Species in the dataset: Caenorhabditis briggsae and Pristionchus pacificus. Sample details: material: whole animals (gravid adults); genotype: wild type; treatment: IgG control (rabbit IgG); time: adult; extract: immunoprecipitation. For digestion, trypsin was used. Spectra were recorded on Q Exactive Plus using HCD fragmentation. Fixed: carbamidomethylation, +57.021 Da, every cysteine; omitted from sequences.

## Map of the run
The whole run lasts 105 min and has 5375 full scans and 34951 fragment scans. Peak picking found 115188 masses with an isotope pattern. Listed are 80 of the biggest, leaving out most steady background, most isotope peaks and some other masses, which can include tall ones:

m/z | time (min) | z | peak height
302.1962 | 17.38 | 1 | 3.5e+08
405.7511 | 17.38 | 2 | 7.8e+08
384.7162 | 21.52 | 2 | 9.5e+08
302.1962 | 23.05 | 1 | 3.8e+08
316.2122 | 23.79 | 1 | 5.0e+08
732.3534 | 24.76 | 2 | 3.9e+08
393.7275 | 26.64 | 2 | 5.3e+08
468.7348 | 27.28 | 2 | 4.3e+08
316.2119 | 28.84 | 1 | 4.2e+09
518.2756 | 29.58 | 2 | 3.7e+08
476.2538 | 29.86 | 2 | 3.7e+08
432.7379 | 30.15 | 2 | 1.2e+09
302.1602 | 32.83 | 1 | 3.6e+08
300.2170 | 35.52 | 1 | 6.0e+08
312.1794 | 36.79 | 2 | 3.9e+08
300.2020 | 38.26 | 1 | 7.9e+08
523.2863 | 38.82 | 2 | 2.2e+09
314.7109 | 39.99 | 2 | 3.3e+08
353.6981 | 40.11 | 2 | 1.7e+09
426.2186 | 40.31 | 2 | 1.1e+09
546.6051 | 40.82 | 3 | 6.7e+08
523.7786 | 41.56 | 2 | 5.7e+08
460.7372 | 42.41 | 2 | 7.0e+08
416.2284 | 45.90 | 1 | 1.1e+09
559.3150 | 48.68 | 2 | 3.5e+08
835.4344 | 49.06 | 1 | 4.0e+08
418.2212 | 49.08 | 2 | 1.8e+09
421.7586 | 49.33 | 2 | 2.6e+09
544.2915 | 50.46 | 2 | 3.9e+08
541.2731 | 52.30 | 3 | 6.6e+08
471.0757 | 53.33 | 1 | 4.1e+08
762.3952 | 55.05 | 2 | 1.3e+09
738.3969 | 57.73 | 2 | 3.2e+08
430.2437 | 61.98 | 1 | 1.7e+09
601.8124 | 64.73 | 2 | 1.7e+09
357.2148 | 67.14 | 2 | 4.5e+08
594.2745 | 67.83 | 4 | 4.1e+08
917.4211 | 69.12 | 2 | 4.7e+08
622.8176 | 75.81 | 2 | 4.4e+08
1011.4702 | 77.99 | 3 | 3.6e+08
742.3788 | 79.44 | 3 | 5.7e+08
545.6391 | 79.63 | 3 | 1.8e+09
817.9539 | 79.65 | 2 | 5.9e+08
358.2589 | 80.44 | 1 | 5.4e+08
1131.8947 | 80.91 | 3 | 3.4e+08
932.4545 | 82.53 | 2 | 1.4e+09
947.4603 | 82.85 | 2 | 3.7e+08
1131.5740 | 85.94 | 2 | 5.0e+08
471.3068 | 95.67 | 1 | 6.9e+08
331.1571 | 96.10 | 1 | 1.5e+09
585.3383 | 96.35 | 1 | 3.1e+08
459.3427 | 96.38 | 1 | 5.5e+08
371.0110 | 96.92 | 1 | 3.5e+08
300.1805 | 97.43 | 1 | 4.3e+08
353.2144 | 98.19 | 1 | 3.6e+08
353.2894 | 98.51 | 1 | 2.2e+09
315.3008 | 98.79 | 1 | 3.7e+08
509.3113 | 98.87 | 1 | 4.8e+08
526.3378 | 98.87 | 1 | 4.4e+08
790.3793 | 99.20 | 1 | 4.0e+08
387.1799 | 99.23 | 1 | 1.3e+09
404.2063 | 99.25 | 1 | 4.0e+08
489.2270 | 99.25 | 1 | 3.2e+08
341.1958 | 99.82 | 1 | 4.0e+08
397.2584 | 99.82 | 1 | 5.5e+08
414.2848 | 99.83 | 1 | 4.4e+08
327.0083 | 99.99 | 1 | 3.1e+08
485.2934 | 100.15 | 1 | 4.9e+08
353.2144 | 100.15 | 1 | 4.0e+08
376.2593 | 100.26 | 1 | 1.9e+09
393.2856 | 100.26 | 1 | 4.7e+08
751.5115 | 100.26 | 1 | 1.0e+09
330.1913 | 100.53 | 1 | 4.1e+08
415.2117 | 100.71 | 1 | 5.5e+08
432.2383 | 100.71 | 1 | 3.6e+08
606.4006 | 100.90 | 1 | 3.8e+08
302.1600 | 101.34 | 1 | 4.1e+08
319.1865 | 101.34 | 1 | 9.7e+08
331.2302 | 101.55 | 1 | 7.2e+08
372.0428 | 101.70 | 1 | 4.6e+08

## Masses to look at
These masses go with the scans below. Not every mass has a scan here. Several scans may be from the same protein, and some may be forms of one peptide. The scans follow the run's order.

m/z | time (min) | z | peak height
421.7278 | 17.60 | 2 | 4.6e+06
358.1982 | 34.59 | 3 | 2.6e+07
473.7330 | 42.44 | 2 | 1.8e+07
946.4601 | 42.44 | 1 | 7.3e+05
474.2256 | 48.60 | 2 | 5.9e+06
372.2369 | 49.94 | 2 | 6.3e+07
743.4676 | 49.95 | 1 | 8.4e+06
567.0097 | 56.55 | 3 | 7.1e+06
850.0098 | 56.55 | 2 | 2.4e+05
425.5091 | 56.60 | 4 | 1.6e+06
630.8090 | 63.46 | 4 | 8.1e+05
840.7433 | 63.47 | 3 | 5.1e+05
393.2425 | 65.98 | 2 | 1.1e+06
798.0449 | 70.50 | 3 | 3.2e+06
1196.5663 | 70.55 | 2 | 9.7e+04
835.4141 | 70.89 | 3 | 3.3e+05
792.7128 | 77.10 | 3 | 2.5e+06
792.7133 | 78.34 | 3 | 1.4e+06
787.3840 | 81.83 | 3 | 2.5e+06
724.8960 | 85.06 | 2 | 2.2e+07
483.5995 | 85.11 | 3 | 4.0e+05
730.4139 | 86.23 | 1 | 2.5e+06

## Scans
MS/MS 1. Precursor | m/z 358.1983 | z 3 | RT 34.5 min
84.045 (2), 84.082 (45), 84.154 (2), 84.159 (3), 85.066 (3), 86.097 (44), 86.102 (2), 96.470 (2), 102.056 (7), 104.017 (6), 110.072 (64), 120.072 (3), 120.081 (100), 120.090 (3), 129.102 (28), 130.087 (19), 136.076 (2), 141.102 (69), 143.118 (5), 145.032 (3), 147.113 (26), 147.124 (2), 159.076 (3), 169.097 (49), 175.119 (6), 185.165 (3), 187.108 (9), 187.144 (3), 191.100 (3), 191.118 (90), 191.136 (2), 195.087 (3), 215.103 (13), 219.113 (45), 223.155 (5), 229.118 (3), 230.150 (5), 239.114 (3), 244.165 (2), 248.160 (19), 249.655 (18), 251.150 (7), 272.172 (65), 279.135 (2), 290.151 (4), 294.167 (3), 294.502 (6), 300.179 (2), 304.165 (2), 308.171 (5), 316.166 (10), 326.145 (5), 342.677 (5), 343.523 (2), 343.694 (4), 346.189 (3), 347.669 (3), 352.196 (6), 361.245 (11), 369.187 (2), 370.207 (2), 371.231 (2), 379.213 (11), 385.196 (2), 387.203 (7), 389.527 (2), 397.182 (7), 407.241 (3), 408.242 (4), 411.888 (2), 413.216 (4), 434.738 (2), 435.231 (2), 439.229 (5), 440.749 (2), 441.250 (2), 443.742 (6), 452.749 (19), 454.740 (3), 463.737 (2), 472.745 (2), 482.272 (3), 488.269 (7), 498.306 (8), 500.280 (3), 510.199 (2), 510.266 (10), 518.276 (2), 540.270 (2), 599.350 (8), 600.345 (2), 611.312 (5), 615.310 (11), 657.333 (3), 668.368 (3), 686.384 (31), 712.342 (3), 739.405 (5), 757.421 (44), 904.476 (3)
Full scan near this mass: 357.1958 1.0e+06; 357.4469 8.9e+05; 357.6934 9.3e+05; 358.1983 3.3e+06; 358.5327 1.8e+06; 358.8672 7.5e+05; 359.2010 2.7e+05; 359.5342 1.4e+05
Proposed sequence: PAFASTHITK
ID confidence: 99%
Labelled peaks: 84.082 -> imm(K-NH3), 86.097 -> imm(L/I), 110.072 -> imm(H), 120.081 -> imm(F), 129.102 -> y1-H2O, 130.087 -> y1-NH3, 141.102 -> a2, 147.113 -> y1, 159.076 -> int(AS), 169.097 -> b2, 191.118 -> int(AF-CO), 219.113 -> int(AF), 223.155 -> int(HI-CO), 230.150 -> y2-H2O, 239.114 -> int(TH), 248.160 -> y2, 249.655 -> y4^2, 251.150 -> int(HI), 290.151 -> int(AFA), 300.179 -> y5^2, 316.166 -> b3, 326.145 -> int(STH), 343.694 -> y6^2, 347.669 -> b7-H2O^2, 352.196 -> precursor-H2O^3, 361.245 -> y3, 370.207 -> y7-H2O^2, 379.213 -> y7^2, 387.203 -> b4, 397.182 -> int(ASTH), 413.216 -> b8^2, 439.229 -> int(STHI), 443.742 -> y8-H2O^2, 452.749 -> y8^2, 454.740 -> b9-H2O^2, 463.737 -> b9^2, 488.269 -> y9^2, 498.306 -> y4, 599.350 -> y5, 668.368 -> y6-H2O, 686.384 -> y6, 712.342 -> b7, 739.405 -> y7-H2O, 757.421 -> y7

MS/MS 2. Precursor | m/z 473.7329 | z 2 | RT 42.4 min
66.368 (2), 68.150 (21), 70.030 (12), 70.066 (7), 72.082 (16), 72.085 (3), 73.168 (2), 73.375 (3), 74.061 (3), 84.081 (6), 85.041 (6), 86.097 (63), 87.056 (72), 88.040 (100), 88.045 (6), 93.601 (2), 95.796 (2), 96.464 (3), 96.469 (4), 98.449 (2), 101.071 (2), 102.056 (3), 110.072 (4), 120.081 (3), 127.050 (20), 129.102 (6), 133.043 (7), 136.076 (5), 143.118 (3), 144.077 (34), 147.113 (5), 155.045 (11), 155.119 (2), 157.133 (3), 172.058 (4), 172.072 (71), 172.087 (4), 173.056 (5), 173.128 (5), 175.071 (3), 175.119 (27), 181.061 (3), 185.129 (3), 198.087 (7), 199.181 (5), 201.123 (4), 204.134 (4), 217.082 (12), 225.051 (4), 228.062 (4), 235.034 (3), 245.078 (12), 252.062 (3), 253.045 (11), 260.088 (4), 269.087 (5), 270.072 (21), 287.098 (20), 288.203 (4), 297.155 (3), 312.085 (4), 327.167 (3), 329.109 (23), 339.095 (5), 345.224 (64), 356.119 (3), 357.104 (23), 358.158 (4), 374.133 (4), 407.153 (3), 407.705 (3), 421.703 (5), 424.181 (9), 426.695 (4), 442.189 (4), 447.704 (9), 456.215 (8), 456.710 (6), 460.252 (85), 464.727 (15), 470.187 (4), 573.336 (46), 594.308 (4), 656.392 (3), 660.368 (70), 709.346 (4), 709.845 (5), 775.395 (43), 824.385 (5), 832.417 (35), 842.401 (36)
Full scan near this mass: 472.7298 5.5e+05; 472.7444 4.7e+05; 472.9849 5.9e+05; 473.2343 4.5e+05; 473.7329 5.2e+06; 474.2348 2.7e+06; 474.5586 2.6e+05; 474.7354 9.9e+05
Proposed sequence: NGDSLDGLR
ID confidence: 99%
Labelled peaks: 86.097 -> imm(L/I), 87.056 -> a1, 88.040 -> imm(D), 144.077 -> a2, 155.045 -> b2-NH3, 172.072 -> b2, 173.056 -> int(GD), 173.128 -> int(SL-CO), 175.119 -> y1, 201.123 -> int(SL), 260.088 -> int(GDS), 269.087 -> b3-H2O, 270.072 -> b3-NH3, 287.098 -> b3, 288.203 -> y2, 345.224 -> y3, 356.119 -> b4-H2O, 357.104 -> b4-NH3, 374.133 -> b4, 407.705 -> y8-H2O^2, 460.252 -> y4, 464.727 -> precursor-H2O^2, 470.187 -> b5-NH3, 573.336 -> y5, 660.368 -> y6, 775.395 -> y7, 832.417 -> y8

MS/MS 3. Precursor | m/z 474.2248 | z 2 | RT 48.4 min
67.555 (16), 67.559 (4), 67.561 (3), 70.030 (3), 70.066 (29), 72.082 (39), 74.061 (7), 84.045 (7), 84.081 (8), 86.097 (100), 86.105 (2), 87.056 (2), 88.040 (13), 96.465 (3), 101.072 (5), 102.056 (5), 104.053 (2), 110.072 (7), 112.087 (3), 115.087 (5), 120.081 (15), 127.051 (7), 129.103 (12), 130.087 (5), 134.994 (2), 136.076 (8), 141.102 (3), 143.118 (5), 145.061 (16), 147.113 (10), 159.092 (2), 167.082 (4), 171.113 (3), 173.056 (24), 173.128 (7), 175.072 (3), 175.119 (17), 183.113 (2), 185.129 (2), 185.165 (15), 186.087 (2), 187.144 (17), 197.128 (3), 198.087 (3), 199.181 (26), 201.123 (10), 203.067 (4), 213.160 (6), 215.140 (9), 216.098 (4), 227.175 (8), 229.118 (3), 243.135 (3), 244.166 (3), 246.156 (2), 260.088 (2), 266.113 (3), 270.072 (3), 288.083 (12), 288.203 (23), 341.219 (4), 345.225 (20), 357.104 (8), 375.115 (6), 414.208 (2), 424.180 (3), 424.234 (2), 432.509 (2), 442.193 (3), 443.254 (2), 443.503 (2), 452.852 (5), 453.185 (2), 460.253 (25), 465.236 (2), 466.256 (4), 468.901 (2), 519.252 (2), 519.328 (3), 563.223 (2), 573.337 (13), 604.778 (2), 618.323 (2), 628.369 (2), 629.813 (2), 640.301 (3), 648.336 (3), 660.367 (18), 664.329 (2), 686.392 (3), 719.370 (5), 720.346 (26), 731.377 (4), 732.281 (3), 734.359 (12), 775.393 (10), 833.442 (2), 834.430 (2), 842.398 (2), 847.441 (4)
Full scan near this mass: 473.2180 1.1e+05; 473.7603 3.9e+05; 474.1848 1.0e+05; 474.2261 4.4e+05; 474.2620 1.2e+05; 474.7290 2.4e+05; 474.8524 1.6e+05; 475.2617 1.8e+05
Compared with scan 2, the neutral mass is about 0.98 Da heavier. Recurring here: scan 2's y1, y2, y3, y4, y5, y6 and y7. Shifted by that mass: that scan's b2 to 173.056, b3 to 288.083, b4 to 375.115.
Proposed sequence: N[Deamidated]GDSLDGLR
ID confidence: 99%
Labelled peaks: 86.097 -> imm(L/I), 88.040 -> a1, 112.087 -> imm(R-NH3), 145.061 -> a2, 173.056 -> b2, 175.119 -> y1, 260.088 -> a3, 270.072 -> b3-H2O, 288.083 -> b3, 288.203 -> y2, 345.225 -> y3, 357.104 -> b4-H2O, 375.115 -> b4, 460.253 -> y4, 573.337 -> y5, 660.367 -> y6, 775.393 -> y7

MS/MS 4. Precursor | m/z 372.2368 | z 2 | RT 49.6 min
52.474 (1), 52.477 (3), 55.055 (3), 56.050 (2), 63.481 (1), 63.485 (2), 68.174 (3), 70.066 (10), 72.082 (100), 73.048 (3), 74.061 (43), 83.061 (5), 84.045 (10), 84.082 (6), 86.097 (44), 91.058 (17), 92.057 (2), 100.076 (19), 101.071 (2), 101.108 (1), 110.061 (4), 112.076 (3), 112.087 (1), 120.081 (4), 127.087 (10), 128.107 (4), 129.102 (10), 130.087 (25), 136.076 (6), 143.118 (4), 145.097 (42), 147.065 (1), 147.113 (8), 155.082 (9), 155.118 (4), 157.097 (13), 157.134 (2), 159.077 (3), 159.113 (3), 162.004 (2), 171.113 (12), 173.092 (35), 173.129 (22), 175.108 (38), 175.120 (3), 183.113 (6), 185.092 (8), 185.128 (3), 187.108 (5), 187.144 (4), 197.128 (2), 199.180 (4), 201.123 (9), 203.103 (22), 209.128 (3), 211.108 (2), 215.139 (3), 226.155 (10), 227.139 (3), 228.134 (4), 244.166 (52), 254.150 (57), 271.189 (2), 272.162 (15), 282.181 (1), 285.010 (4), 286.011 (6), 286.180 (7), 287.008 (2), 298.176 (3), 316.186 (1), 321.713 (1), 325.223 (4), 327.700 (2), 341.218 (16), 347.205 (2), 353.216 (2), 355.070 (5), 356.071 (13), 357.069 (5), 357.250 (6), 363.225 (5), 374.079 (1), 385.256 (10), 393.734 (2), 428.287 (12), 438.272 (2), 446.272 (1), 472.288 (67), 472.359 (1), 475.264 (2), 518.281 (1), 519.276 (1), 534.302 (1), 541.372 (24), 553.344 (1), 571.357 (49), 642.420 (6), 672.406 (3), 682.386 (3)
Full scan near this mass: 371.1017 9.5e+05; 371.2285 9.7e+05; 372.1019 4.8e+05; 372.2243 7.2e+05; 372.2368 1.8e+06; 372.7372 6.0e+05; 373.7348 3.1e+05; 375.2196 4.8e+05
Proposed sequence: TTLALPK
ID confidence: 99%
Labelled peaks: 70.066 -> imm(P), 74.061 -> a1, 84.082 -> imm(K-NH3), 86.097 -> imm(L/I), 101.108 -> imm(K), 129.102 -> y1-H2O, 130.087 -> y1-NH3, 147.113 -> y1, 175.108 -> a2, 185.092 -> b2-H2O, 203.103 -> b2, 226.155 -> y2-H2O, 227.139 -> y2-NH3, 244.166 -> y2, 271.189 -> y5^2, 282.181 -> int(ALP), 298.176 -> b3-H2O, 316.186 -> b3, 321.713 -> y6^2, 357.250 -> y3, 428.287 -> y4, 541.372 -> y5, 642.420 -> y6

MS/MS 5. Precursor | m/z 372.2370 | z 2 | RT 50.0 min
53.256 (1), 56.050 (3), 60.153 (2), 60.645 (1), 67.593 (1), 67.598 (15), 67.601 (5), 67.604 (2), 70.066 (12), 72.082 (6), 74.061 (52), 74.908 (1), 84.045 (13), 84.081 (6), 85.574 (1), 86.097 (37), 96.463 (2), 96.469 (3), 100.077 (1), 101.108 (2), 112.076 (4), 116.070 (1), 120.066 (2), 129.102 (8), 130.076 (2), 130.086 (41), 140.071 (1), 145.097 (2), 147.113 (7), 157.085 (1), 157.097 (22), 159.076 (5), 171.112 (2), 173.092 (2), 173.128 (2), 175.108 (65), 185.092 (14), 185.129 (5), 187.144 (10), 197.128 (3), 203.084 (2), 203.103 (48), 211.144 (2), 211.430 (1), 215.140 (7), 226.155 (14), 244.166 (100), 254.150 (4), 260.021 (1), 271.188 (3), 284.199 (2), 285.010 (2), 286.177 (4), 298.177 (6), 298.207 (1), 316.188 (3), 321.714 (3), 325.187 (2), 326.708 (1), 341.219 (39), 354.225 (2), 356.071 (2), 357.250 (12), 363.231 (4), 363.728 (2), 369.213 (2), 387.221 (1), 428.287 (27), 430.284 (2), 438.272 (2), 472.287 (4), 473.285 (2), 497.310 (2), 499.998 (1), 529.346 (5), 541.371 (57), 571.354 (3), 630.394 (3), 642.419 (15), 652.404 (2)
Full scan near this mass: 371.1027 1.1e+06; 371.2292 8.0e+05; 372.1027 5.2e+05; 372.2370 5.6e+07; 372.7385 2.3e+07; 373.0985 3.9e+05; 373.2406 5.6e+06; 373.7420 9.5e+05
The same precursor as scan 4 and at about the same time. Shared peaks include that scan's y1, y2, y3, y4, y5, y5^2, y6 and y6^2.
Proposed sequence: TTLALPK
ID confidence: 99%
Labelled peaks: 70.066 -> imm(P), 74.061 -> a1, 84.081 -> imm(K-NH3), 86.097 -> imm(L/I), 101.108 -> imm(K), 129.102 -> y1-H2O, 130.086 -> y1-NH3, 147.113 -> y1, 175.108 -> a2, 185.092 -> b2-H2O, 185.129 -> int(LA), 187.144 -> int(TL-CO), 197.128 -> int(TL-H2O), 203.103 -> b2, 211.144 -> int(LP), 215.140 -> int(TL), 226.155 -> y2-H2O, 244.166 -> y2, 271.188 -> y5^2, 286.177 -> int(TLA), 298.177 -> b3-H2O, 316.188 -> b3, 321.714 -> y6^2, 357.250 -> y3, 363.231 -> precursor-H2O^2, 363.728 -> precursor-NH3^2, 369.213 -> b4-H2O, 387.221 -> b4, 428.287 -> y4, 541.371 -> y5, 642.419 -> y6

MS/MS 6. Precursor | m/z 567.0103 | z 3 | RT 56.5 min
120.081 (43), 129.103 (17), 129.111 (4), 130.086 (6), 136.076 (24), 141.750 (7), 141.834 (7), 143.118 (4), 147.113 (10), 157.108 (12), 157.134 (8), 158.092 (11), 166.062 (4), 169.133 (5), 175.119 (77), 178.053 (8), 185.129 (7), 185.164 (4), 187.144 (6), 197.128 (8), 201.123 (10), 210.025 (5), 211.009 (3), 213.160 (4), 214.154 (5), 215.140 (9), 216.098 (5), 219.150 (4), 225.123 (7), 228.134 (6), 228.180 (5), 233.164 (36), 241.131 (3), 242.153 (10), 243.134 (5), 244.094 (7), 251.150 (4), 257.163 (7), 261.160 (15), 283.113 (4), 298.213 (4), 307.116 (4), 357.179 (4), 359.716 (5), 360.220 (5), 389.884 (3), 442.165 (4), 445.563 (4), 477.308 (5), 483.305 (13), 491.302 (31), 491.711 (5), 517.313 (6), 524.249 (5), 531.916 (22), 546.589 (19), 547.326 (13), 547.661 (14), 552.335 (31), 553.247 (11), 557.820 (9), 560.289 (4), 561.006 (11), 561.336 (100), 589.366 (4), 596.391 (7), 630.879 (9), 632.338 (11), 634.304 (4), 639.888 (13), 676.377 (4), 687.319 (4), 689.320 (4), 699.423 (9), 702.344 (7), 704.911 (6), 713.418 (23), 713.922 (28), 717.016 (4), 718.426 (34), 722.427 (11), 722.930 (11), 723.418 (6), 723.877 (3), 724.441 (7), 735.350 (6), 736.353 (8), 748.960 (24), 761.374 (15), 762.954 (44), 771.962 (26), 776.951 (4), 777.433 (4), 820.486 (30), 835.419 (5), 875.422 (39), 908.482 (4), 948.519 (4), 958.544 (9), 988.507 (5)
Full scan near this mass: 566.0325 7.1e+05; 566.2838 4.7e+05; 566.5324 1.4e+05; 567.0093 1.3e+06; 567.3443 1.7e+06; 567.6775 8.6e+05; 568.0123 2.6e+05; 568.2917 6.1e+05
Proposed sequence: RVVQLQTRPVTFVR
ID confidence: 99%
Labelled peaks: 120.081 -> b2-NH3^2, 129.111 -> a1, 157.108 -> y1-H2O, 158.092 -> y1-NH3, 169.133 -> int(PV-CO), 175.119 -> y1, 197.128 -> int(PV), 201.123 -> int(VT), 228.134 -> int(VQ), 228.180 -> a2, 242.153 -> b4^2, 257.163 -> y2-NH3, 359.716 -> y6^2, 483.305 -> b4, 491.302 -> b8^2, 561.006 -> precursor-H2O^3, 561.336 -> precursor-NH3^3, 589.366 -> b10^2, 596.391 -> b5, 630.879 -> b11-H2O^2, 639.888 -> b11^2, 704.911 -> b12-NH3^2, 713.418 -> b12^2, 713.922 -> y12-NH3^2, 718.426 -> y6, 722.427 -> y12^2, 722.930 -> y12^2 13C, 724.441 -> b6, 762.954 -> b13^2, 771.962 -> y13^2, 958.544 -> y8-NH3

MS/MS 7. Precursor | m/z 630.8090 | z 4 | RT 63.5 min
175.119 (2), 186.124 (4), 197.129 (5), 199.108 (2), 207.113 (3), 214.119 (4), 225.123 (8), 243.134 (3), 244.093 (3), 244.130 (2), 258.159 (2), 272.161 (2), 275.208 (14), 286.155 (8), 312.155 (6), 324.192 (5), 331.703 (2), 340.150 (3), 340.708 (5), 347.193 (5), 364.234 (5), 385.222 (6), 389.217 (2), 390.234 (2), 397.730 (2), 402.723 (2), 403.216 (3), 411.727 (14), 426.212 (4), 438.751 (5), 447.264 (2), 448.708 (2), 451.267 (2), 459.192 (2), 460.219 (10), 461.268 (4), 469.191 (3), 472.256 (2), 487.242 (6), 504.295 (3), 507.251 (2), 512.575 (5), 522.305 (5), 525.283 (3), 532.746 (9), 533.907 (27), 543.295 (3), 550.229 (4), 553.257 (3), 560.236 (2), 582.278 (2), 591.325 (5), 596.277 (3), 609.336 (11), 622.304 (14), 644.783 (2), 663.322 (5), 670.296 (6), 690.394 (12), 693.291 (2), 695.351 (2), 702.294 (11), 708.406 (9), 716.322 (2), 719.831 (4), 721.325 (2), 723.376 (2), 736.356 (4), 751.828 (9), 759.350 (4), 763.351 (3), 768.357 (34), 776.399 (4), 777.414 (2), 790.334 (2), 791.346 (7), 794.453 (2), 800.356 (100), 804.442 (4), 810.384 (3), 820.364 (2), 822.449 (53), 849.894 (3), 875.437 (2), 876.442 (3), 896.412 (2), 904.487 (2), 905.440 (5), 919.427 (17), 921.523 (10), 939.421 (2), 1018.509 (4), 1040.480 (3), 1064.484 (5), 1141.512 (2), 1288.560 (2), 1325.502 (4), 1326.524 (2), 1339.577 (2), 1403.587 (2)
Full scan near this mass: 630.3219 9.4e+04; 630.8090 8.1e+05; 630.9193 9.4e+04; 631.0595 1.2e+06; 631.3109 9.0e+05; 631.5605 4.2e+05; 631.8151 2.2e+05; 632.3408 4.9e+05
Proposed sequence: LLHSASVNVPVDM[Oxidation]TTEM[Oxidation]SWDKK
ID confidence: 99%
Labelled peaks: 186.124 -> int(VN-CO), 197.129 -> int(VP), 214.119 -> int(VN), 244.130 -> int(DK), 275.208 -> y2, 312.155 -> int(PVD), 364.234 -> b3, 390.234 -> y3, 402.723 -> b8-H2O^2, 403.216 -> b8-NH3^2, 411.727 -> b8^2, 451.267 -> b4, 459.192 -> int(PVDM[Oxidation]), 461.268 -> b9^2, 504.295 -> b5-H2O, 522.305 -> b5, 533.907 -> y13^3, 560.236 -> int(PVDM[Oxidation]T), 591.325 -> b6-H2O, 609.336 -> b6, 644.783 -> y10^2, 670.296 -> y11-CH4SO^2, 690.394 -> b7-H2O, 693.291 -> y11-H2O^2, 702.294 -> y11^2, 708.406 -> b7, 719.831 -> y12-CH4SO^2, 751.828 -> y12^2, 768.357 -> y13-CH4SO^2, 791.346 -> y13-H2O^2, 794.453 -> a8, 800.356 -> y13^2, 804.442 -> b8-H2O, 810.384 -> y6, 822.449 -> b8, 849.894 -> y14^2, 904.487 -> b9-NH3, 921.523 -> b9, 939.421 -> y7, 1040.480 -> y8, 1141.512 -> y9, 1288.560 -> y10, 1403.587 -> y11

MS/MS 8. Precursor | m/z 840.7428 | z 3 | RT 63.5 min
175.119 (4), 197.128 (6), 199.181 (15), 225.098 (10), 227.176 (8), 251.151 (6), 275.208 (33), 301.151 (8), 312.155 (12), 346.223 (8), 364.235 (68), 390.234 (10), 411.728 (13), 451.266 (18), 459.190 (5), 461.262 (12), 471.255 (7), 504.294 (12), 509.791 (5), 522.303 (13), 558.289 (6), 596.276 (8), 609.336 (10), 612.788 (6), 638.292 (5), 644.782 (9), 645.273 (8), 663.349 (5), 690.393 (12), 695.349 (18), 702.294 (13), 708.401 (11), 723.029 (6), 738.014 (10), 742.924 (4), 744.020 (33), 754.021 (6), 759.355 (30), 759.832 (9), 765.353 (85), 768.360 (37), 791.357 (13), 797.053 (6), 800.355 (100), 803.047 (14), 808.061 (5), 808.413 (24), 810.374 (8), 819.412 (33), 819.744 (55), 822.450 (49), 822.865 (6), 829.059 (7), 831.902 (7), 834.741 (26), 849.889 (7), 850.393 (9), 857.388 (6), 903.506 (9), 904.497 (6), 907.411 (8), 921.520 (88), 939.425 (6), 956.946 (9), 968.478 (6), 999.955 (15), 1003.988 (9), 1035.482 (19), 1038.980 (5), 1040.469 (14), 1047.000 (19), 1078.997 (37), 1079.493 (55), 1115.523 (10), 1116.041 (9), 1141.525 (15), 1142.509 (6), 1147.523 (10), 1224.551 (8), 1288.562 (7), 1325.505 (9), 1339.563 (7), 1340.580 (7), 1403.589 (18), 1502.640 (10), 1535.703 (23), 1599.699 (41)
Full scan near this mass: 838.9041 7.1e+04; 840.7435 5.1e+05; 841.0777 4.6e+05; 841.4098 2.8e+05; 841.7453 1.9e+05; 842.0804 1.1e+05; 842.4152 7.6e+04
Same neutral mass as scan 7, in a different charge state and at about the same time. Shared peaks include that scan's y8, y9, y10, y10^2, y11, y11^2, y13^2 and y14^2.
Proposed sequence: LLHSASVNVPVDM[Oxidation]TTEM[Oxidation]SWDKK
ID confidence: 99%
Labelled peaks: 197.128 -> int(VP), 199.181 -> a2, 225.098 -> int(HS), 227.176 -> b2, 251.151 -> int(LH), 275.208 -> y2, 301.151 -> int(SVN), 312.155 -> int(PVD), 346.223 -> b3-H2O, 364.235 -> b3, 390.234 -> y3, 411.728 -> b8^2, 451.266 -> b4, 459.190 -> int(PVDM[Oxidation]), 461.262 -> b9^2, 504.294 -> b5-H2O, 509.791 -> b10^2, 522.303 -> b5, 609.336 -> b6, 644.782 -> y10^2, 663.349 -> y5, 690.393 -> b7-H2O, 702.294 -> y11^2, 708.401 -> b7, 765.353 -> y20^3, 768.360 -> y13-CH4SO^2, 791.357 -> y13-H2O^2, 800.355 -> y13^2, 803.047 -> y21^3, 810.374 -> y6, 819.412 -> precursor-CH4SO^3, 819.744 -> precursor-CH4SO^3 13C, 822.450 -> b8, 834.741 -> precursor-H2O^3, 849.889 -> y14^2, 850.393 -> y14^2 13C, 903.506 -> b9-H2O, 904.497 -> b9-NH3, 921.520 -> b9, 939.425 -> y7, 999.955 -> y17^2, 1035.482 -> y18^2, 1040.469 -> y8, 1047.000 -> y19-CH4SO^2, 1078.997 -> y19^2, 1079.493 -> y19^2 13C, 1115.523 -> y20-CH4SO^2, 1141.525 -> y9, 1147.523 -> y20^2, 1224.551 -> y10-CH4SO, 1288.562 -> y10, 1403.589 -> y11, 1502.640 -> y12, 1535.703 -> y13-CH4SO, 1599.699 -> y13

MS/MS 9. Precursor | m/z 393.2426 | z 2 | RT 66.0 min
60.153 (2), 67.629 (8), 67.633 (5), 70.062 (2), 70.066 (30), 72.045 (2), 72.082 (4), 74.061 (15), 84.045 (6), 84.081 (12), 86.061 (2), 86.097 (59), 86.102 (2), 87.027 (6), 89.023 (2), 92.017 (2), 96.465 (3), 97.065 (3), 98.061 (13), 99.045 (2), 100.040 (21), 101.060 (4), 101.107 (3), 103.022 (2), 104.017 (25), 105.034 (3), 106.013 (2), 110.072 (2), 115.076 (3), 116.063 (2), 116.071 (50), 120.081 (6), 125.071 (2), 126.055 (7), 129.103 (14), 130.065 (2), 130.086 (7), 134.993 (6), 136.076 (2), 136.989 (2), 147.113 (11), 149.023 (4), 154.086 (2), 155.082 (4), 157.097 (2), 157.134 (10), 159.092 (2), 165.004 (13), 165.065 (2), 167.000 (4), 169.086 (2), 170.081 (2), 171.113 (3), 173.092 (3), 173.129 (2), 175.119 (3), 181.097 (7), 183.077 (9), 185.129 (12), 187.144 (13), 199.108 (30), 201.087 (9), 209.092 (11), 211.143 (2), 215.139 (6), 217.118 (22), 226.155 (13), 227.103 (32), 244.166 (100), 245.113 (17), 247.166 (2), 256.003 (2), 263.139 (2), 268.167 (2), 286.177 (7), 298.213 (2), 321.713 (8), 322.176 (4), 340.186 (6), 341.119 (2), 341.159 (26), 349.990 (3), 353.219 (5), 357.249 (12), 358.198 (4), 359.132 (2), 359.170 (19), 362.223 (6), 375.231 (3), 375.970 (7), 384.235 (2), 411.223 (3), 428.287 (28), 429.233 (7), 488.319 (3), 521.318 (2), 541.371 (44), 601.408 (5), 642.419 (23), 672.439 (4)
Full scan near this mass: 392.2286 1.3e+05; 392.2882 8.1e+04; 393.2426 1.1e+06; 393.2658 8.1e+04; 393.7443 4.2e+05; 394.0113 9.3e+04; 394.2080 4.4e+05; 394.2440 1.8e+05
Relative to scan 5, this peptide measures about 42.01 Da heavier. Shared peaks include that scan's y1, y2, y3, y4, y5, y6 and y6^2. Shifted by that mass: that scan's b2 to 245.113, b3 to 358.198, b4 to 429.233.
Proposed sequence: [Acetyl]-TTLALPK
ID confidence: 80%
Labelled peaks: 70.066 -> imm(P), 74.061 -> imm(T), 84.081 -> imm(K-NH3), 86.097 -> imm(L/I), 101.107 -> imm(K), 116.071 -> a1, 129.103 -> y1-H2O, 130.086 -> y1-NH3, 147.113 -> y1, 157.134 -> int(LA-CO), 185.129 -> int(LA), 187.144 -> int(TL-CO), 211.143 -> int(LP), 215.139 -> int(TL), 217.118 -> a2, 226.155 -> y2-H2O, 227.103 -> b2-H2O, 244.166 -> y2, 245.113 -> b2, 268.167 -> int(TLA-H2O), 286.177 -> int(TLA), 298.213 -> int(LAL), 321.713 -> y6^2, 340.186 -> b3-H2O, 357.249 -> y3, 358.198 -> b3, 384.235 -> precursor-H2O^2, 411.223 -> b4-H2O, 428.287 -> y4, 429.233 -> b4, 541.371 -> y5, 642.419 -> y6

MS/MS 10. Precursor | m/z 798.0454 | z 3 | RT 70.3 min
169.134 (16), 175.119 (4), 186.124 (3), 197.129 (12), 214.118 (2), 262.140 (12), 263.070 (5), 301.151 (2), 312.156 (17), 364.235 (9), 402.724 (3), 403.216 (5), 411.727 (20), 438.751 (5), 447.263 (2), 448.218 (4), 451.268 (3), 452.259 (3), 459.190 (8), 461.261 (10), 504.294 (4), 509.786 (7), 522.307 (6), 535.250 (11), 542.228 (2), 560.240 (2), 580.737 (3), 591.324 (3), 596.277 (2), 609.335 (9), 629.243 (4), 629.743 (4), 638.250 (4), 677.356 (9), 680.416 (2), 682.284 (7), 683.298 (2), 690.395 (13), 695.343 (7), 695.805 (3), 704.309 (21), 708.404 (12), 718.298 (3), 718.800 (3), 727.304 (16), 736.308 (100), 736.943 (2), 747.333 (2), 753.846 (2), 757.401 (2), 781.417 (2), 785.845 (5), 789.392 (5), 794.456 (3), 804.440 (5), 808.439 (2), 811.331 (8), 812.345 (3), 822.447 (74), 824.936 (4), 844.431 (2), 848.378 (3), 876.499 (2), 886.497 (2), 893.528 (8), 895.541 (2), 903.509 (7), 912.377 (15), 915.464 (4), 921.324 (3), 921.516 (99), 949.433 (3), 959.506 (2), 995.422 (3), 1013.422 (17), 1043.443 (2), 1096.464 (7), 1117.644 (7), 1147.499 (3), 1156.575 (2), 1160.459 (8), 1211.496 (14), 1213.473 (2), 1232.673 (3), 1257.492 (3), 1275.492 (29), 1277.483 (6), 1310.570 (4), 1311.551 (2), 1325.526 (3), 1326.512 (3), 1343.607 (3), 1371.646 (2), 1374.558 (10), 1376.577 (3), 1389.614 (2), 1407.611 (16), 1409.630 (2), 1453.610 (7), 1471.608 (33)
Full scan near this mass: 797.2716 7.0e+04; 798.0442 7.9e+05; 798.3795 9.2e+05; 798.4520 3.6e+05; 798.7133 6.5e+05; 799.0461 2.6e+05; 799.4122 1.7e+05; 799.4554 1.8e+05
Relative to scan 8, this peptide measures about 128.09 Da lighter. The peaks in common include that scan's b5, b6, b7, b8, b8^2, b9, b9^2 and b10^2. Shifted by that mass: that scan's y3 to 262.140 (y2 here), y5 to 535.250 (y4 here), y6 to 682.284 (y5 here), y7 to 811.331 (y6 here), y8 to 912.377 (y7 here).
Proposed sequence: LLHSASVNVPVDM[Oxidation]TTEM[Oxidation]SWDK
ID confidence: 99%
Labelled peaks: 169.134 -> int(VP-CO), 186.124 -> int(VN-CO), 197.129 -> int(VP), 214.118 -> int(VN), 262.140 -> y2, 263.070 -> int(DM[Oxidation]), 301.151 -> int(SVN), 312.156 -> int(PVD), 364.235 -> b3, 402.724 -> b8-H2O^2, 403.216 -> b8-NH3^2, 411.727 -> b8^2, 448.218 -> y3, 451.268 -> b4, 452.259 -> b9-H2O^2, 459.190 -> int(PVDM[Oxidation]), 461.261 -> b9^2, 504.294 -> b5-H2O, 509.786 -> b10^2, 522.307 -> b5, 535.250 -> y4, 560.240 -> int(PVDM[Oxidation]T), 580.737 -> y9^2, 591.324 -> b6-H2O, 609.335 -> b6, 629.243 -> y10-H2O^2, 629.743 -> y10-NH3^2, 638.250 -> y10^2, 682.284 -> y5, 690.395 -> b7-H2O, 704.309 -> y12-CH4SO^2, 708.404 -> b7, 727.304 -> y12-H2O^2, 736.308 -> y12^2, 747.333 -> y6-CH4SO, 753.846 -> y13-CH4SO^2, 785.845 -> y13^2, 794.456 -> a8, 804.440 -> b8-H2O, 811.331 -> y6, 822.447 -> b8, 848.378 -> y7-CH4SO, 903.509 -> b9-H2O, 912.377 -> y7, 921.516 -> b9, 949.433 -> y8-CH4SO, 995.422 -> y8-H2O, 1013.422 -> y8, 1096.464 -> y9-CH4SO, 1117.644 -> b11, 1160.459 -> y9, 1211.496 -> y10-CH4SO, 1232.673 -> b12, 1257.492 -> y10-H2O, 1275.492 -> y10, 1374.558 -> y11, 1407.611 -> y12-CH4SO, 1453.610 -> y12-H2O, 1471.608 -> y12

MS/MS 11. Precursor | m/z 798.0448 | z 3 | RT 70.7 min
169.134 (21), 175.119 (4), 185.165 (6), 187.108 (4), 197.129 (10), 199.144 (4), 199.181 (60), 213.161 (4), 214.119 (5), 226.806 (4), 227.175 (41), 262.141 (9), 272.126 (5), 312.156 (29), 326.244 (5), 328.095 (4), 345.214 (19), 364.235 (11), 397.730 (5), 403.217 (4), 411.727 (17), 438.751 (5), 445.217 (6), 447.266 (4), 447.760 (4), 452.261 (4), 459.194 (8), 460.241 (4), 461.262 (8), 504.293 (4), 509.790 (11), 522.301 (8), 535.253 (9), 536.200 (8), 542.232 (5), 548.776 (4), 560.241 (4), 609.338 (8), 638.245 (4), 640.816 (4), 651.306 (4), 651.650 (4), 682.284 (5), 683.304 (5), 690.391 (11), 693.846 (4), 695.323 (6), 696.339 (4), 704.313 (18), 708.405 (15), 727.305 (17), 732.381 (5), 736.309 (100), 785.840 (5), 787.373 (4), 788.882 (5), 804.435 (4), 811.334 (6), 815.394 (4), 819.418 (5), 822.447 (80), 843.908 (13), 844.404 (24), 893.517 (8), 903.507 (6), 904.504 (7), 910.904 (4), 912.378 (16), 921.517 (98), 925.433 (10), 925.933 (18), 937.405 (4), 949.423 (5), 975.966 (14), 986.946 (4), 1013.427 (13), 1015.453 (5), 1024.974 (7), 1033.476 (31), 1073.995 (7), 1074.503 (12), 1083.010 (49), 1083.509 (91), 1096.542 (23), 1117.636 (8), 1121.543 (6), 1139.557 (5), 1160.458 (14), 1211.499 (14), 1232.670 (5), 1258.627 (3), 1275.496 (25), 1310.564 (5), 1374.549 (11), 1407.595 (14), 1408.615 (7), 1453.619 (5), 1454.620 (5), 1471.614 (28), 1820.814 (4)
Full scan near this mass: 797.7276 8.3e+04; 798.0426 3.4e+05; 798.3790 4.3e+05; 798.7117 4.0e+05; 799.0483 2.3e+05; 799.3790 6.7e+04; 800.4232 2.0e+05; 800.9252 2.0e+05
The same precursor as scan 10 and at about the same time. Recurring here: scan 10's y8, y9, y10, y10^2, y11, y12, y12^2 and y13^2.
Proposed sequence: LLHSASVNVPVDM[Oxidation]TTEM[Oxidation]SWDK
ID confidence: 99%
Labelled peaks: 169.134 -> int(VP-CO), 187.108 -> int(SV), 197.129 -> int(VP), 199.181 -> a2, 214.119 -> int(VN), 227.175 -> b2, 262.141 -> y2, 312.156 -> int(PVD), 364.235 -> b3, 403.217 -> b8-NH3^2, 411.727 -> b8^2, 452.261 -> b9-H2O^2, 459.194 -> int(PVDM[Oxidation]), 461.262 -> b9^2, 504.293 -> b5-H2O, 509.790 -> b10^2, 522.301 -> b5, 535.253 -> y4, 560.241 -> int(PVDM[Oxidation]T), 609.338 -> b6, 638.245 -> y10^2, 682.284 -> y5, 690.391 -> b7-H2O, 704.313 -> y12-CH4SO^2, 708.405 -> b7, 727.305 -> y12-H2O^2, 736.309 -> y12^2, 785.840 -> y13^2, 804.435 -> b8-H2O, 811.334 -> y6, 822.447 -> b8, 893.517 -> a9, 903.507 -> b9-H2O, 904.504 -> b9-NH3, 912.378 -> y7, 921.517 -> b9, 949.423 -> y8-CH4SO, 1013.427 -> y8, 1117.636 -> b11, 1160.458 -> y9, 1232.670 -> b12, 1275.496 -> y10, 1310.564 -> y11-CH4SO, 1374.549 -> y11, 1453.619 -> y12-H2O, 1454.620 -> y12-H2O 13C, 1471.614 -> y12

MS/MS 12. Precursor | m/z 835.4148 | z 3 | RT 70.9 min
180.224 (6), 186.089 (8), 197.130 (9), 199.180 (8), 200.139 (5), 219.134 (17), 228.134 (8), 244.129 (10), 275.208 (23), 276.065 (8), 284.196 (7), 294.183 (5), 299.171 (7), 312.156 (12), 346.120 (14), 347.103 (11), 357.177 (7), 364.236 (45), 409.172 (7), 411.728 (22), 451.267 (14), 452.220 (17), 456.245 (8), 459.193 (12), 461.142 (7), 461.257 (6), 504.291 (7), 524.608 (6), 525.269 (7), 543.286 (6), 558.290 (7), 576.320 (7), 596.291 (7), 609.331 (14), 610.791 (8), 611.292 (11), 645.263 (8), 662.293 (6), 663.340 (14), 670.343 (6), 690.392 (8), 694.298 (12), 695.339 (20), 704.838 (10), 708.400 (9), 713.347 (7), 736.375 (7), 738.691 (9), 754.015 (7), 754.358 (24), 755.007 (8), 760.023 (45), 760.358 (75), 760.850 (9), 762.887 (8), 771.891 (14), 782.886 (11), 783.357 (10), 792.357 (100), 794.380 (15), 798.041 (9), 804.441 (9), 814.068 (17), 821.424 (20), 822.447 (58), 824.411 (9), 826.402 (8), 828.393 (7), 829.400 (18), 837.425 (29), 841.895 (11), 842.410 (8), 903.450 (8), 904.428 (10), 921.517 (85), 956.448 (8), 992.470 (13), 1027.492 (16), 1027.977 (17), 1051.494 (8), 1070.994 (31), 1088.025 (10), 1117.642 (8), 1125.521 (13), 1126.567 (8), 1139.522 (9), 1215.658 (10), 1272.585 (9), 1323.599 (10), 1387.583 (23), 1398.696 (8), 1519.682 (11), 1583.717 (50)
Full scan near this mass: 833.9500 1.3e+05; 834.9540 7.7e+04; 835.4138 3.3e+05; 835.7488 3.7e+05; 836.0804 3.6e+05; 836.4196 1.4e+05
Relative to scan 8, the neutral mass is about 15.98 Da lighter. Recurring here: that scan's b6, b7, b8, b8^2, b9, b9^2, y2 and y5. Shifted by that mass, divided by the ion's charge: that scan's y6 to 794.380, y9 to 1125.521, y10 to 1272.585, y11 to 1387.583, y11^2 to 694.298.
Proposed sequence: LLHSASVNVPVDM[Oxidation]TTEMSWDKK
ID confidence: 99%
Labelled peaks: 197.130 -> int(VP), 199.180 -> a2, 244.129 -> int(DK), 275.208 -> y2, 312.156 -> int(PVD), 364.236 -> b3, 411.728 -> b8^2, 451.267 -> b4, 459.193 -> int(PVDM[Oxidation]), 461.257 -> b9^2, 504.291 -> b5-H2O, 576.320 -> y4, 609.331 -> b6, 662.293 -> y11-CH4SO^2, 663.340 -> y5, 690.392 -> b7-H2O, 694.298 -> y11^2, 708.400 -> b7, 760.023 -> y20^3, 760.358 -> y13-CH4SO^2, 782.886 -> b15-NH3^2, 783.357 -> y13-H2O^2, 792.357 -> y13^2, 794.380 -> y6, 804.441 -> b8-H2O, 822.447 -> b8, 829.400 -> precursor-H2O^3, 841.895 -> y14^2, 921.517 -> b9, 956.448 -> b18-NH3^2, 1027.492 -> y18^2, 1070.994 -> y19^2, 1117.642 -> b11, 1125.521 -> y9, 1139.522 -> y20^2, 1215.658 -> b12-NH3, 1272.585 -> y10, 1387.583 -> y11, 1583.717 -> y13

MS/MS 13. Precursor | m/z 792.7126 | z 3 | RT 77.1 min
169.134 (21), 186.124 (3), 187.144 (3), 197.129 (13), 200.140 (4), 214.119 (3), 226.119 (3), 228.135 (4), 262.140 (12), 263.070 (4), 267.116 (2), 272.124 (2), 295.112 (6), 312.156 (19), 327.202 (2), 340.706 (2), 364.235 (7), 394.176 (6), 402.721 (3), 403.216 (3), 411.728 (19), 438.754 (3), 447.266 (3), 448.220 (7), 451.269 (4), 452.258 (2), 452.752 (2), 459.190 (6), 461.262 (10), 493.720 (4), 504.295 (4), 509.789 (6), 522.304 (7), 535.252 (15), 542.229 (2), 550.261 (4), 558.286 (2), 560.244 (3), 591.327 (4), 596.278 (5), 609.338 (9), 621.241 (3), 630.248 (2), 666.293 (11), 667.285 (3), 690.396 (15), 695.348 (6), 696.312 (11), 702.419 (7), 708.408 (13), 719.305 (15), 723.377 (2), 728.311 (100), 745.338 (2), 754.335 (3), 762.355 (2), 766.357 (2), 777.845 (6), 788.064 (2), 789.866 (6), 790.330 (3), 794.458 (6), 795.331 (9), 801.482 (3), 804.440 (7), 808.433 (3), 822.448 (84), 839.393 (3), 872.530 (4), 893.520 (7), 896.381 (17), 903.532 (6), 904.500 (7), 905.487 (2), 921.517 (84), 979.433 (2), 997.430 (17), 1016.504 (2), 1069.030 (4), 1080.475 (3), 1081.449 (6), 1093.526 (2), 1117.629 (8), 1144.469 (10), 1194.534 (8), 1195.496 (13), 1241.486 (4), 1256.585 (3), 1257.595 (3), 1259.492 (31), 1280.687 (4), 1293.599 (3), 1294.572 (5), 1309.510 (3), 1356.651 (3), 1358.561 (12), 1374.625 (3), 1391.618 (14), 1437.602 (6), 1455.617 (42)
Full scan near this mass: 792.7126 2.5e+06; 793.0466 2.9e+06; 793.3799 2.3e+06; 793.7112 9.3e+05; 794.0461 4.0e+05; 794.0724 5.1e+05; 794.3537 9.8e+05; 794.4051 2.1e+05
Against scan 11, this peptide measures about 16.00 Da lighter. Shared peaks include that scan's b8, b8^2, b9, b9^2, b10^2, b11, y2 and y4. Moved by the same mass: scan 11's y5 to 666.293, y6 to 795.331, y7 to 896.381, y8 to 997.430, y9 to 1144.469.
Proposed sequence: LLHSASVNVPVDM[Oxidation]TTEMSWDK
ID confidence: 99%
Labelled peaks: 169.134 -> int(VP-CO), 186.124 -> int(VN-CO), 197.129 -> int(VP), 214.119 -> int(VN), 262.140 -> y2, 263.070 -> int(DM[Oxidation]), 312.156 -> int(PVD), 364.235 -> b3, 402.721 -> b8-H2O^2, 403.216 -> b8-NH3^2, 411.728 -> b8^2, 448.220 -> y3, 451.269 -> b4, 452.258 -> b9-H2O^2, 452.752 -> b9-NH3^2, 459.190 -> int(PVDM[Oxidation]), 461.262 -> b9^2, 504.295 -> b5-H2O, 509.789 -> b10^2, 522.304 -> b5, 535.252 -> y4, 591.327 -> b6-H2O, 609.338 -> b6, 621.241 -> y10-H2O^2, 630.248 -> y10^2, 666.293 -> y5, 690.396 -> b7-H2O, 696.312 -> y12-CH4SO^2, 708.408 -> b7, 719.305 -> y12-H2O^2, 728.311 -> y12^2, 777.845 -> y13^2, 794.458 -> a8, 795.331 -> y6, 804.440 -> b8-H2O, 822.448 -> b8, 893.520 -> a9, 896.381 -> y7, 921.517 -> b9, 997.430 -> y8, 1080.475 -> y9-CH4SO, 1117.629 -> b11, 1144.469 -> y9, 1195.496 -> y10-CH4SO, 1241.486 -> y10-H2O, 1259.492 -> y10, 1294.572 -> y11-CH4SO, 1358.561 -> y11, 1391.618 -> y12-CH4SO, 1437.602 -> y12-H2O, 1455.617 -> y12

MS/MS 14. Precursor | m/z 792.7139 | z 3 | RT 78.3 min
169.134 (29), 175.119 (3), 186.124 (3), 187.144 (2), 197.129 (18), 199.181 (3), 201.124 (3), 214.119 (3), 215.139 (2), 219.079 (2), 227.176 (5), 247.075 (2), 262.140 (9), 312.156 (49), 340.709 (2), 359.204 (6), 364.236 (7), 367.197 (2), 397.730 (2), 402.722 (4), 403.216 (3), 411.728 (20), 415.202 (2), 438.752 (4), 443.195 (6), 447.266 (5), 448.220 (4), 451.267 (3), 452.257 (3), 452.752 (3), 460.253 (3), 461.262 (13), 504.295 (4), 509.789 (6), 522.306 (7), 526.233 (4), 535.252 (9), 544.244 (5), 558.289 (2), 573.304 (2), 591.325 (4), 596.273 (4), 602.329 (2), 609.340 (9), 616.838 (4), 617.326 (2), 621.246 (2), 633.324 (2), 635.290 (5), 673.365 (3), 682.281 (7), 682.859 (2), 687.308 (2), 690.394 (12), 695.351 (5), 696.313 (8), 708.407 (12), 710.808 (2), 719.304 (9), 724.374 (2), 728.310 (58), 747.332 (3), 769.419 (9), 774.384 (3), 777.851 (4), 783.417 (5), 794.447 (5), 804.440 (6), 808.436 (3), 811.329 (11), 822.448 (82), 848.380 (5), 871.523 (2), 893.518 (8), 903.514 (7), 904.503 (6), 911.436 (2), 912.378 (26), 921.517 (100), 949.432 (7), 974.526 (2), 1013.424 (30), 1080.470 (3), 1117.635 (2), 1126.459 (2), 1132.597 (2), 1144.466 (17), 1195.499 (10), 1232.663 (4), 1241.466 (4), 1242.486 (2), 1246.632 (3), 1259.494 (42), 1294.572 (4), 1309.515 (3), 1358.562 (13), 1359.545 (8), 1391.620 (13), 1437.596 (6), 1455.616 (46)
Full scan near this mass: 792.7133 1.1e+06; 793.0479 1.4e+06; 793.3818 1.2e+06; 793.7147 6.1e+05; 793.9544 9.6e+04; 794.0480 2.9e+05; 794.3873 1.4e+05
Same precursor as scan 13. A modification may sit on another residue here, which would move the fragments between the two sites. The peaks in common include scan 13's y3, y4, y9, y10, y11, y12, y12^2 and y13^2.
Proposed sequence: LLHSASVNVPVDMTTEM[Oxidation]SWDK
ID confidence: 99%
Labelled peaks: 169.134 -> int(VP-CO), 186.124 -> int(VN-CO), 197.129 -> int(VP), 199.181 -> a2, 214.119 -> int(VN), 219.079 -> int(DM-CO), 227.176 -> b2, 247.075 -> int(DM), 262.140 -> y2, 312.156 -> int(PVD), 364.236 -> b3, 402.722 -> b8-H2O^2, 403.216 -> b8-NH3^2, 411.728 -> b8^2, 443.195 -> int(PVDM), 448.220 -> y3, 451.267 -> b4, 452.257 -> b9-H2O^2, 452.752 -> b9-NH3^2, 461.262 -> b9^2, 504.295 -> b5-H2O, 509.789 -> b10^2, 522.306 -> b5, 535.252 -> y4, 544.244 -> int(PVDMT), 591.325 -> b6-H2O, 609.340 -> b6, 616.838 -> b12^2, 621.246 -> y10-H2O^2, 682.281 -> y5, 690.394 -> b7-H2O, 696.313 -> y12-CH4SO^2, 708.407 -> b7, 719.304 -> y12-H2O^2, 724.374 -> b14-NH3^2, 728.310 -> y12^2, 747.332 -> y6-CH4SO, 777.851 -> y13^2, 794.447 -> a8, 804.440 -> b8-H2O, 811.329 -> y6, 822.448 -> b8, 848.380 -> y7-CH4SO, 893.518 -> a9, 903.514 -> b9-H2O, 912.378 -> y7, 921.517 -> b9, 949.432 -> y8-CH4SO, 1013.424 -> y8, 1080.470 -> y9-CH4SO, 1117.635 -> b11, 1126.459 -> y9-H2O, 1144.466 -> y9, 1195.499 -> y10-CH4SO, 1232.663 -> b12, 1259.494 -> y10, 1294.572 -> y11-CH4SO, 1358.562 -> y11, 1391.620 -> y12-CH4SO, 1437.596 -> y12-H2O, 1455.616 -> y12

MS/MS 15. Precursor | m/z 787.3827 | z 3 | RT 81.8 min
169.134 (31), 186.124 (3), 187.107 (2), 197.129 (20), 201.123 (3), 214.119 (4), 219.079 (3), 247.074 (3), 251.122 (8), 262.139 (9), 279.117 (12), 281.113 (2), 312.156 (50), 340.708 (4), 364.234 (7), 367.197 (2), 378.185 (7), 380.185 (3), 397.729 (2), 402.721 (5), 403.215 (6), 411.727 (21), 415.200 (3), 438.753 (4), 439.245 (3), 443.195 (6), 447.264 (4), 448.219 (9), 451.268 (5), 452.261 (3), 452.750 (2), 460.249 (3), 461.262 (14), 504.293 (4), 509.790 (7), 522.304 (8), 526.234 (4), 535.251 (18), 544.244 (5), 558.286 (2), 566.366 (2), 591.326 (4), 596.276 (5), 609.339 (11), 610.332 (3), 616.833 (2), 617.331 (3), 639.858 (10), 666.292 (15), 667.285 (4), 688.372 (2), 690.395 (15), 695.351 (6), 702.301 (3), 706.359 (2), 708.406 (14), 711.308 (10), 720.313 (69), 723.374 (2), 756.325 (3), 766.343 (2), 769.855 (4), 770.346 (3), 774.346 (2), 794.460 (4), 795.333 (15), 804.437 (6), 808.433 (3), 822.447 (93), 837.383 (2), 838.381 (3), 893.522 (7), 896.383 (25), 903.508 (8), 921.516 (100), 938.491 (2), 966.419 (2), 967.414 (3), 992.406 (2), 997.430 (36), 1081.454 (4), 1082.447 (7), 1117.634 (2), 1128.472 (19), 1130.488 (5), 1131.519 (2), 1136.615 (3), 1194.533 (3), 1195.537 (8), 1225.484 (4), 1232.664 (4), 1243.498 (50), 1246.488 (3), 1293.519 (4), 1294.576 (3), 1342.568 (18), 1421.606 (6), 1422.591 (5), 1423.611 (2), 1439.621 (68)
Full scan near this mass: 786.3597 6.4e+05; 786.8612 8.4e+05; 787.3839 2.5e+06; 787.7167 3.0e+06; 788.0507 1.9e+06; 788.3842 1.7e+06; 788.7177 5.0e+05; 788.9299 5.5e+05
Compared with scan 13, this peptide measures about 15.99 Da lighter. The peaks in common include scan 13's b11, y2, y3, y4, y5, y6, y7 and y8. Moved by the same mass, divided by the ion's charge: that scan's y9 to 1128.472, y10 to 1243.498, y11 to 1342.568, y12 to 1439.621, y12^2 to 720.313.
Proposed sequence: LLHSASVNVPVDMTTEMSWDK
ID confidence: 99%
Labelled peaks: 169.134 -> int(VP-CO), 186.124 -> int(VN-CO), 187.107 -> int(SV), 197.129 -> int(VP), 214.119 -> int(VN), 219.079 -> int(MS), 247.074 -> int(DM), 262.139 -> y2, 312.156 -> int(PVD), 364.234 -> b3, 402.721 -> b8-H2O^2, 403.215 -> b8-NH3^2, 411.727 -> b8^2, 443.195 -> int(PVDM), 448.219 -> y3, 451.268 -> b4, 452.261 -> b9-H2O^2, 452.750 -> b9-NH3^2, 461.262 -> b9^2, 504.293 -> b5-H2O, 509.790 -> b10^2, 522.304 -> b5, 535.251 -> y4, 544.244 -> int(PVDMT), 591.326 -> b6-H2O, 609.339 -> b6, 616.833 -> b12^2, 617.331 -> b12^2 13C, 666.292 -> y5, 690.395 -> b7-H2O, 708.406 -> b7, 711.308 -> y12-H2O^2, 720.313 -> y12^2, 769.855 -> y13^2, 795.333 -> y6, 804.437 -> b8-H2O, 822.447 -> b8, 893.522 -> a9, 896.383 -> y7, 903.508 -> b9-H2O, 921.516 -> b9, 997.430 -> y8, 1117.634 -> b11, 1128.472 -> y9, 1225.484 -> y10-H2O, 1232.664 -> b12, 1243.498 -> y10, 1342.568 -> y11, 1421.606 -> y12-H2O, 1422.591 -> y12-NH3, 1439.621 -> y12

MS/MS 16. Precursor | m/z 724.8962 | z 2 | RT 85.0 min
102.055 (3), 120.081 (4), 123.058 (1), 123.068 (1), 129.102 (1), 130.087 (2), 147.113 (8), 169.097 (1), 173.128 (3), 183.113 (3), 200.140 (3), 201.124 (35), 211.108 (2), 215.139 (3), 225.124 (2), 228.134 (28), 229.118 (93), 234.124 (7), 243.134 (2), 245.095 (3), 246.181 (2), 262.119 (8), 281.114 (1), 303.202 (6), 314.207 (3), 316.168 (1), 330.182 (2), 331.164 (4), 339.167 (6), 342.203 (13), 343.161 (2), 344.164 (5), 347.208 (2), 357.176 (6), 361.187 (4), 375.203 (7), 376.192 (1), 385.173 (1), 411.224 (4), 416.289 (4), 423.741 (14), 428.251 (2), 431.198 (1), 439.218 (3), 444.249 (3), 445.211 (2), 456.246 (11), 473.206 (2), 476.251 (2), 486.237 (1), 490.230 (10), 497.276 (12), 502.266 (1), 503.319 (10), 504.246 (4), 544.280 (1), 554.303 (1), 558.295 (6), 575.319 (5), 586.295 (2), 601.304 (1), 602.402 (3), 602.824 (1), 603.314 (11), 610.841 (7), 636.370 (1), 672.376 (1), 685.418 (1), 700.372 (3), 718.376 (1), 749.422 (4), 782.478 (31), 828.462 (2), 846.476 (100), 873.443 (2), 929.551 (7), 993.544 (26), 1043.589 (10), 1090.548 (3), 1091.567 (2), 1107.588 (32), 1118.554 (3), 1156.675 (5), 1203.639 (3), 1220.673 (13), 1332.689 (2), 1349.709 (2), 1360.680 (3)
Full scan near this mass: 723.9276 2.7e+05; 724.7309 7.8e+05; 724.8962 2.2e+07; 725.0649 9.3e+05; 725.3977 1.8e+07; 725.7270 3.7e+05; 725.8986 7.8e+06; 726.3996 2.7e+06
Proposed sequence: VEINFPM[Oxidation]VSLGVK
ID confidence: 99%
Labelled peaks: 102.055 -> imm(E), 120.081 -> imm(F), 129.102 -> y1-H2O, 130.087 -> y1-NH3, 147.113 -> y1, 200.140 -> int(IN-CO), 201.124 -> a2, 211.108 -> b2-H2O, 215.139 -> int(EI-CO), 225.124 -> int(EI-H2O), 228.134 -> int(IN), 229.118 -> b2, 234.124 -> int(NF-CO), 243.134 -> int(EI), 245.095 -> int(PM[Oxidation]), 246.181 -> y2, 262.119 -> int(NF), 303.202 -> y3, 314.207 -> a3, 339.167 -> int(EIN-H2O), 342.203 -> b3, 344.164 -> int(PM[Oxidation]V), 357.176 -> int(EIN), 375.203 -> int(INF), 416.289 -> y4, 423.741 -> y8^2, 428.251 -> a4, 431.198 -> int(PM[Oxidation]VS), 439.218 -> b4-NH3, 456.246 -> b4, 497.276 -> y9^2, 503.319 -> y5, 504.246 -> int(EINF), 544.280 -> int(PM[Oxidation]VSL), 554.303 -> y10^2, 575.319 -> a5, 601.304 -> int(PM[Oxidation]VSLG), 603.314 -> b5, 610.841 -> y11^2, 672.376 -> a6, 700.372 -> b6, 749.422 -> y7, 782.478 -> y8-CH4SO, 828.462 -> y8-H2O, 846.476 -> y8, 929.551 -> y9-CH4SO, 993.544 -> y9, 1043.589 -> y10-CH4SO, 1107.588 -> y10, 1156.675 -> y11-CH4SO, 1203.639 -> y11-NH3, 1220.673 -> y11, 1332.689 -> y12-NH3, 1349.709 -> y12

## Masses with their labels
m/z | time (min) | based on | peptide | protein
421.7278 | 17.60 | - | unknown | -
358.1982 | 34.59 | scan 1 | PAFASTHITK | Vit-6 (A0A2A6BXK3)
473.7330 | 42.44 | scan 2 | NGDSLDGLR | Vit-6 (A0A2A6BXK3)
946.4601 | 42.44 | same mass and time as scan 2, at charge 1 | NGDSLDGLR | Vit-6 (A0A2A6BXK3)
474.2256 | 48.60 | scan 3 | N[Deamidated]GDSLDGLR | Vit-6 (A0A2A6BXK3)
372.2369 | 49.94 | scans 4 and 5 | TTLALPK | Vit-6 (A0A2A6BXK3)
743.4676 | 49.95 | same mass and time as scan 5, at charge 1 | TTLALPK | Vit-6 (A0A2A6BXK3)
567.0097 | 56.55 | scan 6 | RVVQLQTRPVTFVR | Vit-6 (A0A2A6BXK3)
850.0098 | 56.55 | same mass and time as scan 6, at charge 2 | RVVQLQTRPVTFVR | Vit-6 (A0A2A6BXK3)
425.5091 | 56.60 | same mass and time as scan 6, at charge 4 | RVVQLQTRPVTFVR | Vit-6 (A0A2A6BXK3)
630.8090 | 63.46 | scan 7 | LLHSASVNVPVDM[Oxidation]TTEM[Oxidation]SWDKK | Vit-6 (A0A2A6BXK3)
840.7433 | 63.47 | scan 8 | LLHSASVNVPVDM[Oxidation]TTEM[Oxidation]SWDKK | Vit-6 (A0A2A6BXK3)
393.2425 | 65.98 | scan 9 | [Acetyl]-TTLALPK (uncertain) | Vit-6 (A0A2A6BXK3), if the peptide is right
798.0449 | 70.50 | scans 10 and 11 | LLHSASVNVPVDM[Oxidation]TTEM[Oxidation]SWDK | Vit-6 (A0A2A6BXK3)
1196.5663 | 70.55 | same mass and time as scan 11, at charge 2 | LLHSASVNVPVDM[Oxidation]TTEM[Oxidation]SWDK | Vit-6 (A0A2A6BXK3)
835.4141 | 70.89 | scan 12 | LLHSASVNVPVDM[Oxidation]TTEMSWDKK | Vit-6 (A0A2A6BXK3)
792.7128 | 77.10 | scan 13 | LLHSASVNVPVDM[Oxidation]TTEMSWDK | Vit-6 (A0A2A6BXK3)
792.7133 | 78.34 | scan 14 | LLHSASVNVPVDMTTEM[Oxidation]SWDK | Vit-6 (A0A2A6BXK3)
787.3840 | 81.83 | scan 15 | LLHSASVNVPVDMTTEMSWDK | Vit-6 (A0A2A6BXK3)
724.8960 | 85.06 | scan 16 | VEINFPM[Oxidation]VSLGVK | Vit-6 (A0A2A6BXK3)
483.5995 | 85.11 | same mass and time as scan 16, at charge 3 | VEINFPM[Oxidation]VSLGVK | Vit-6 (A0A2A6BXK3)
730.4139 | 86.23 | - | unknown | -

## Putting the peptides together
- Scans 1, 2, 3, 4, 5, 6, 7, 8, 10, 11, 12, 13, 14, 15 and 16: 7 peptides of Vit-6 (WBGene00278499, A0A2A6BXK3, Pristionchus pacificus). These scans cover residues 918-926, 933-977, 982-988 and 992-1005 of its 1720 residues. Scan 9 may belong here too.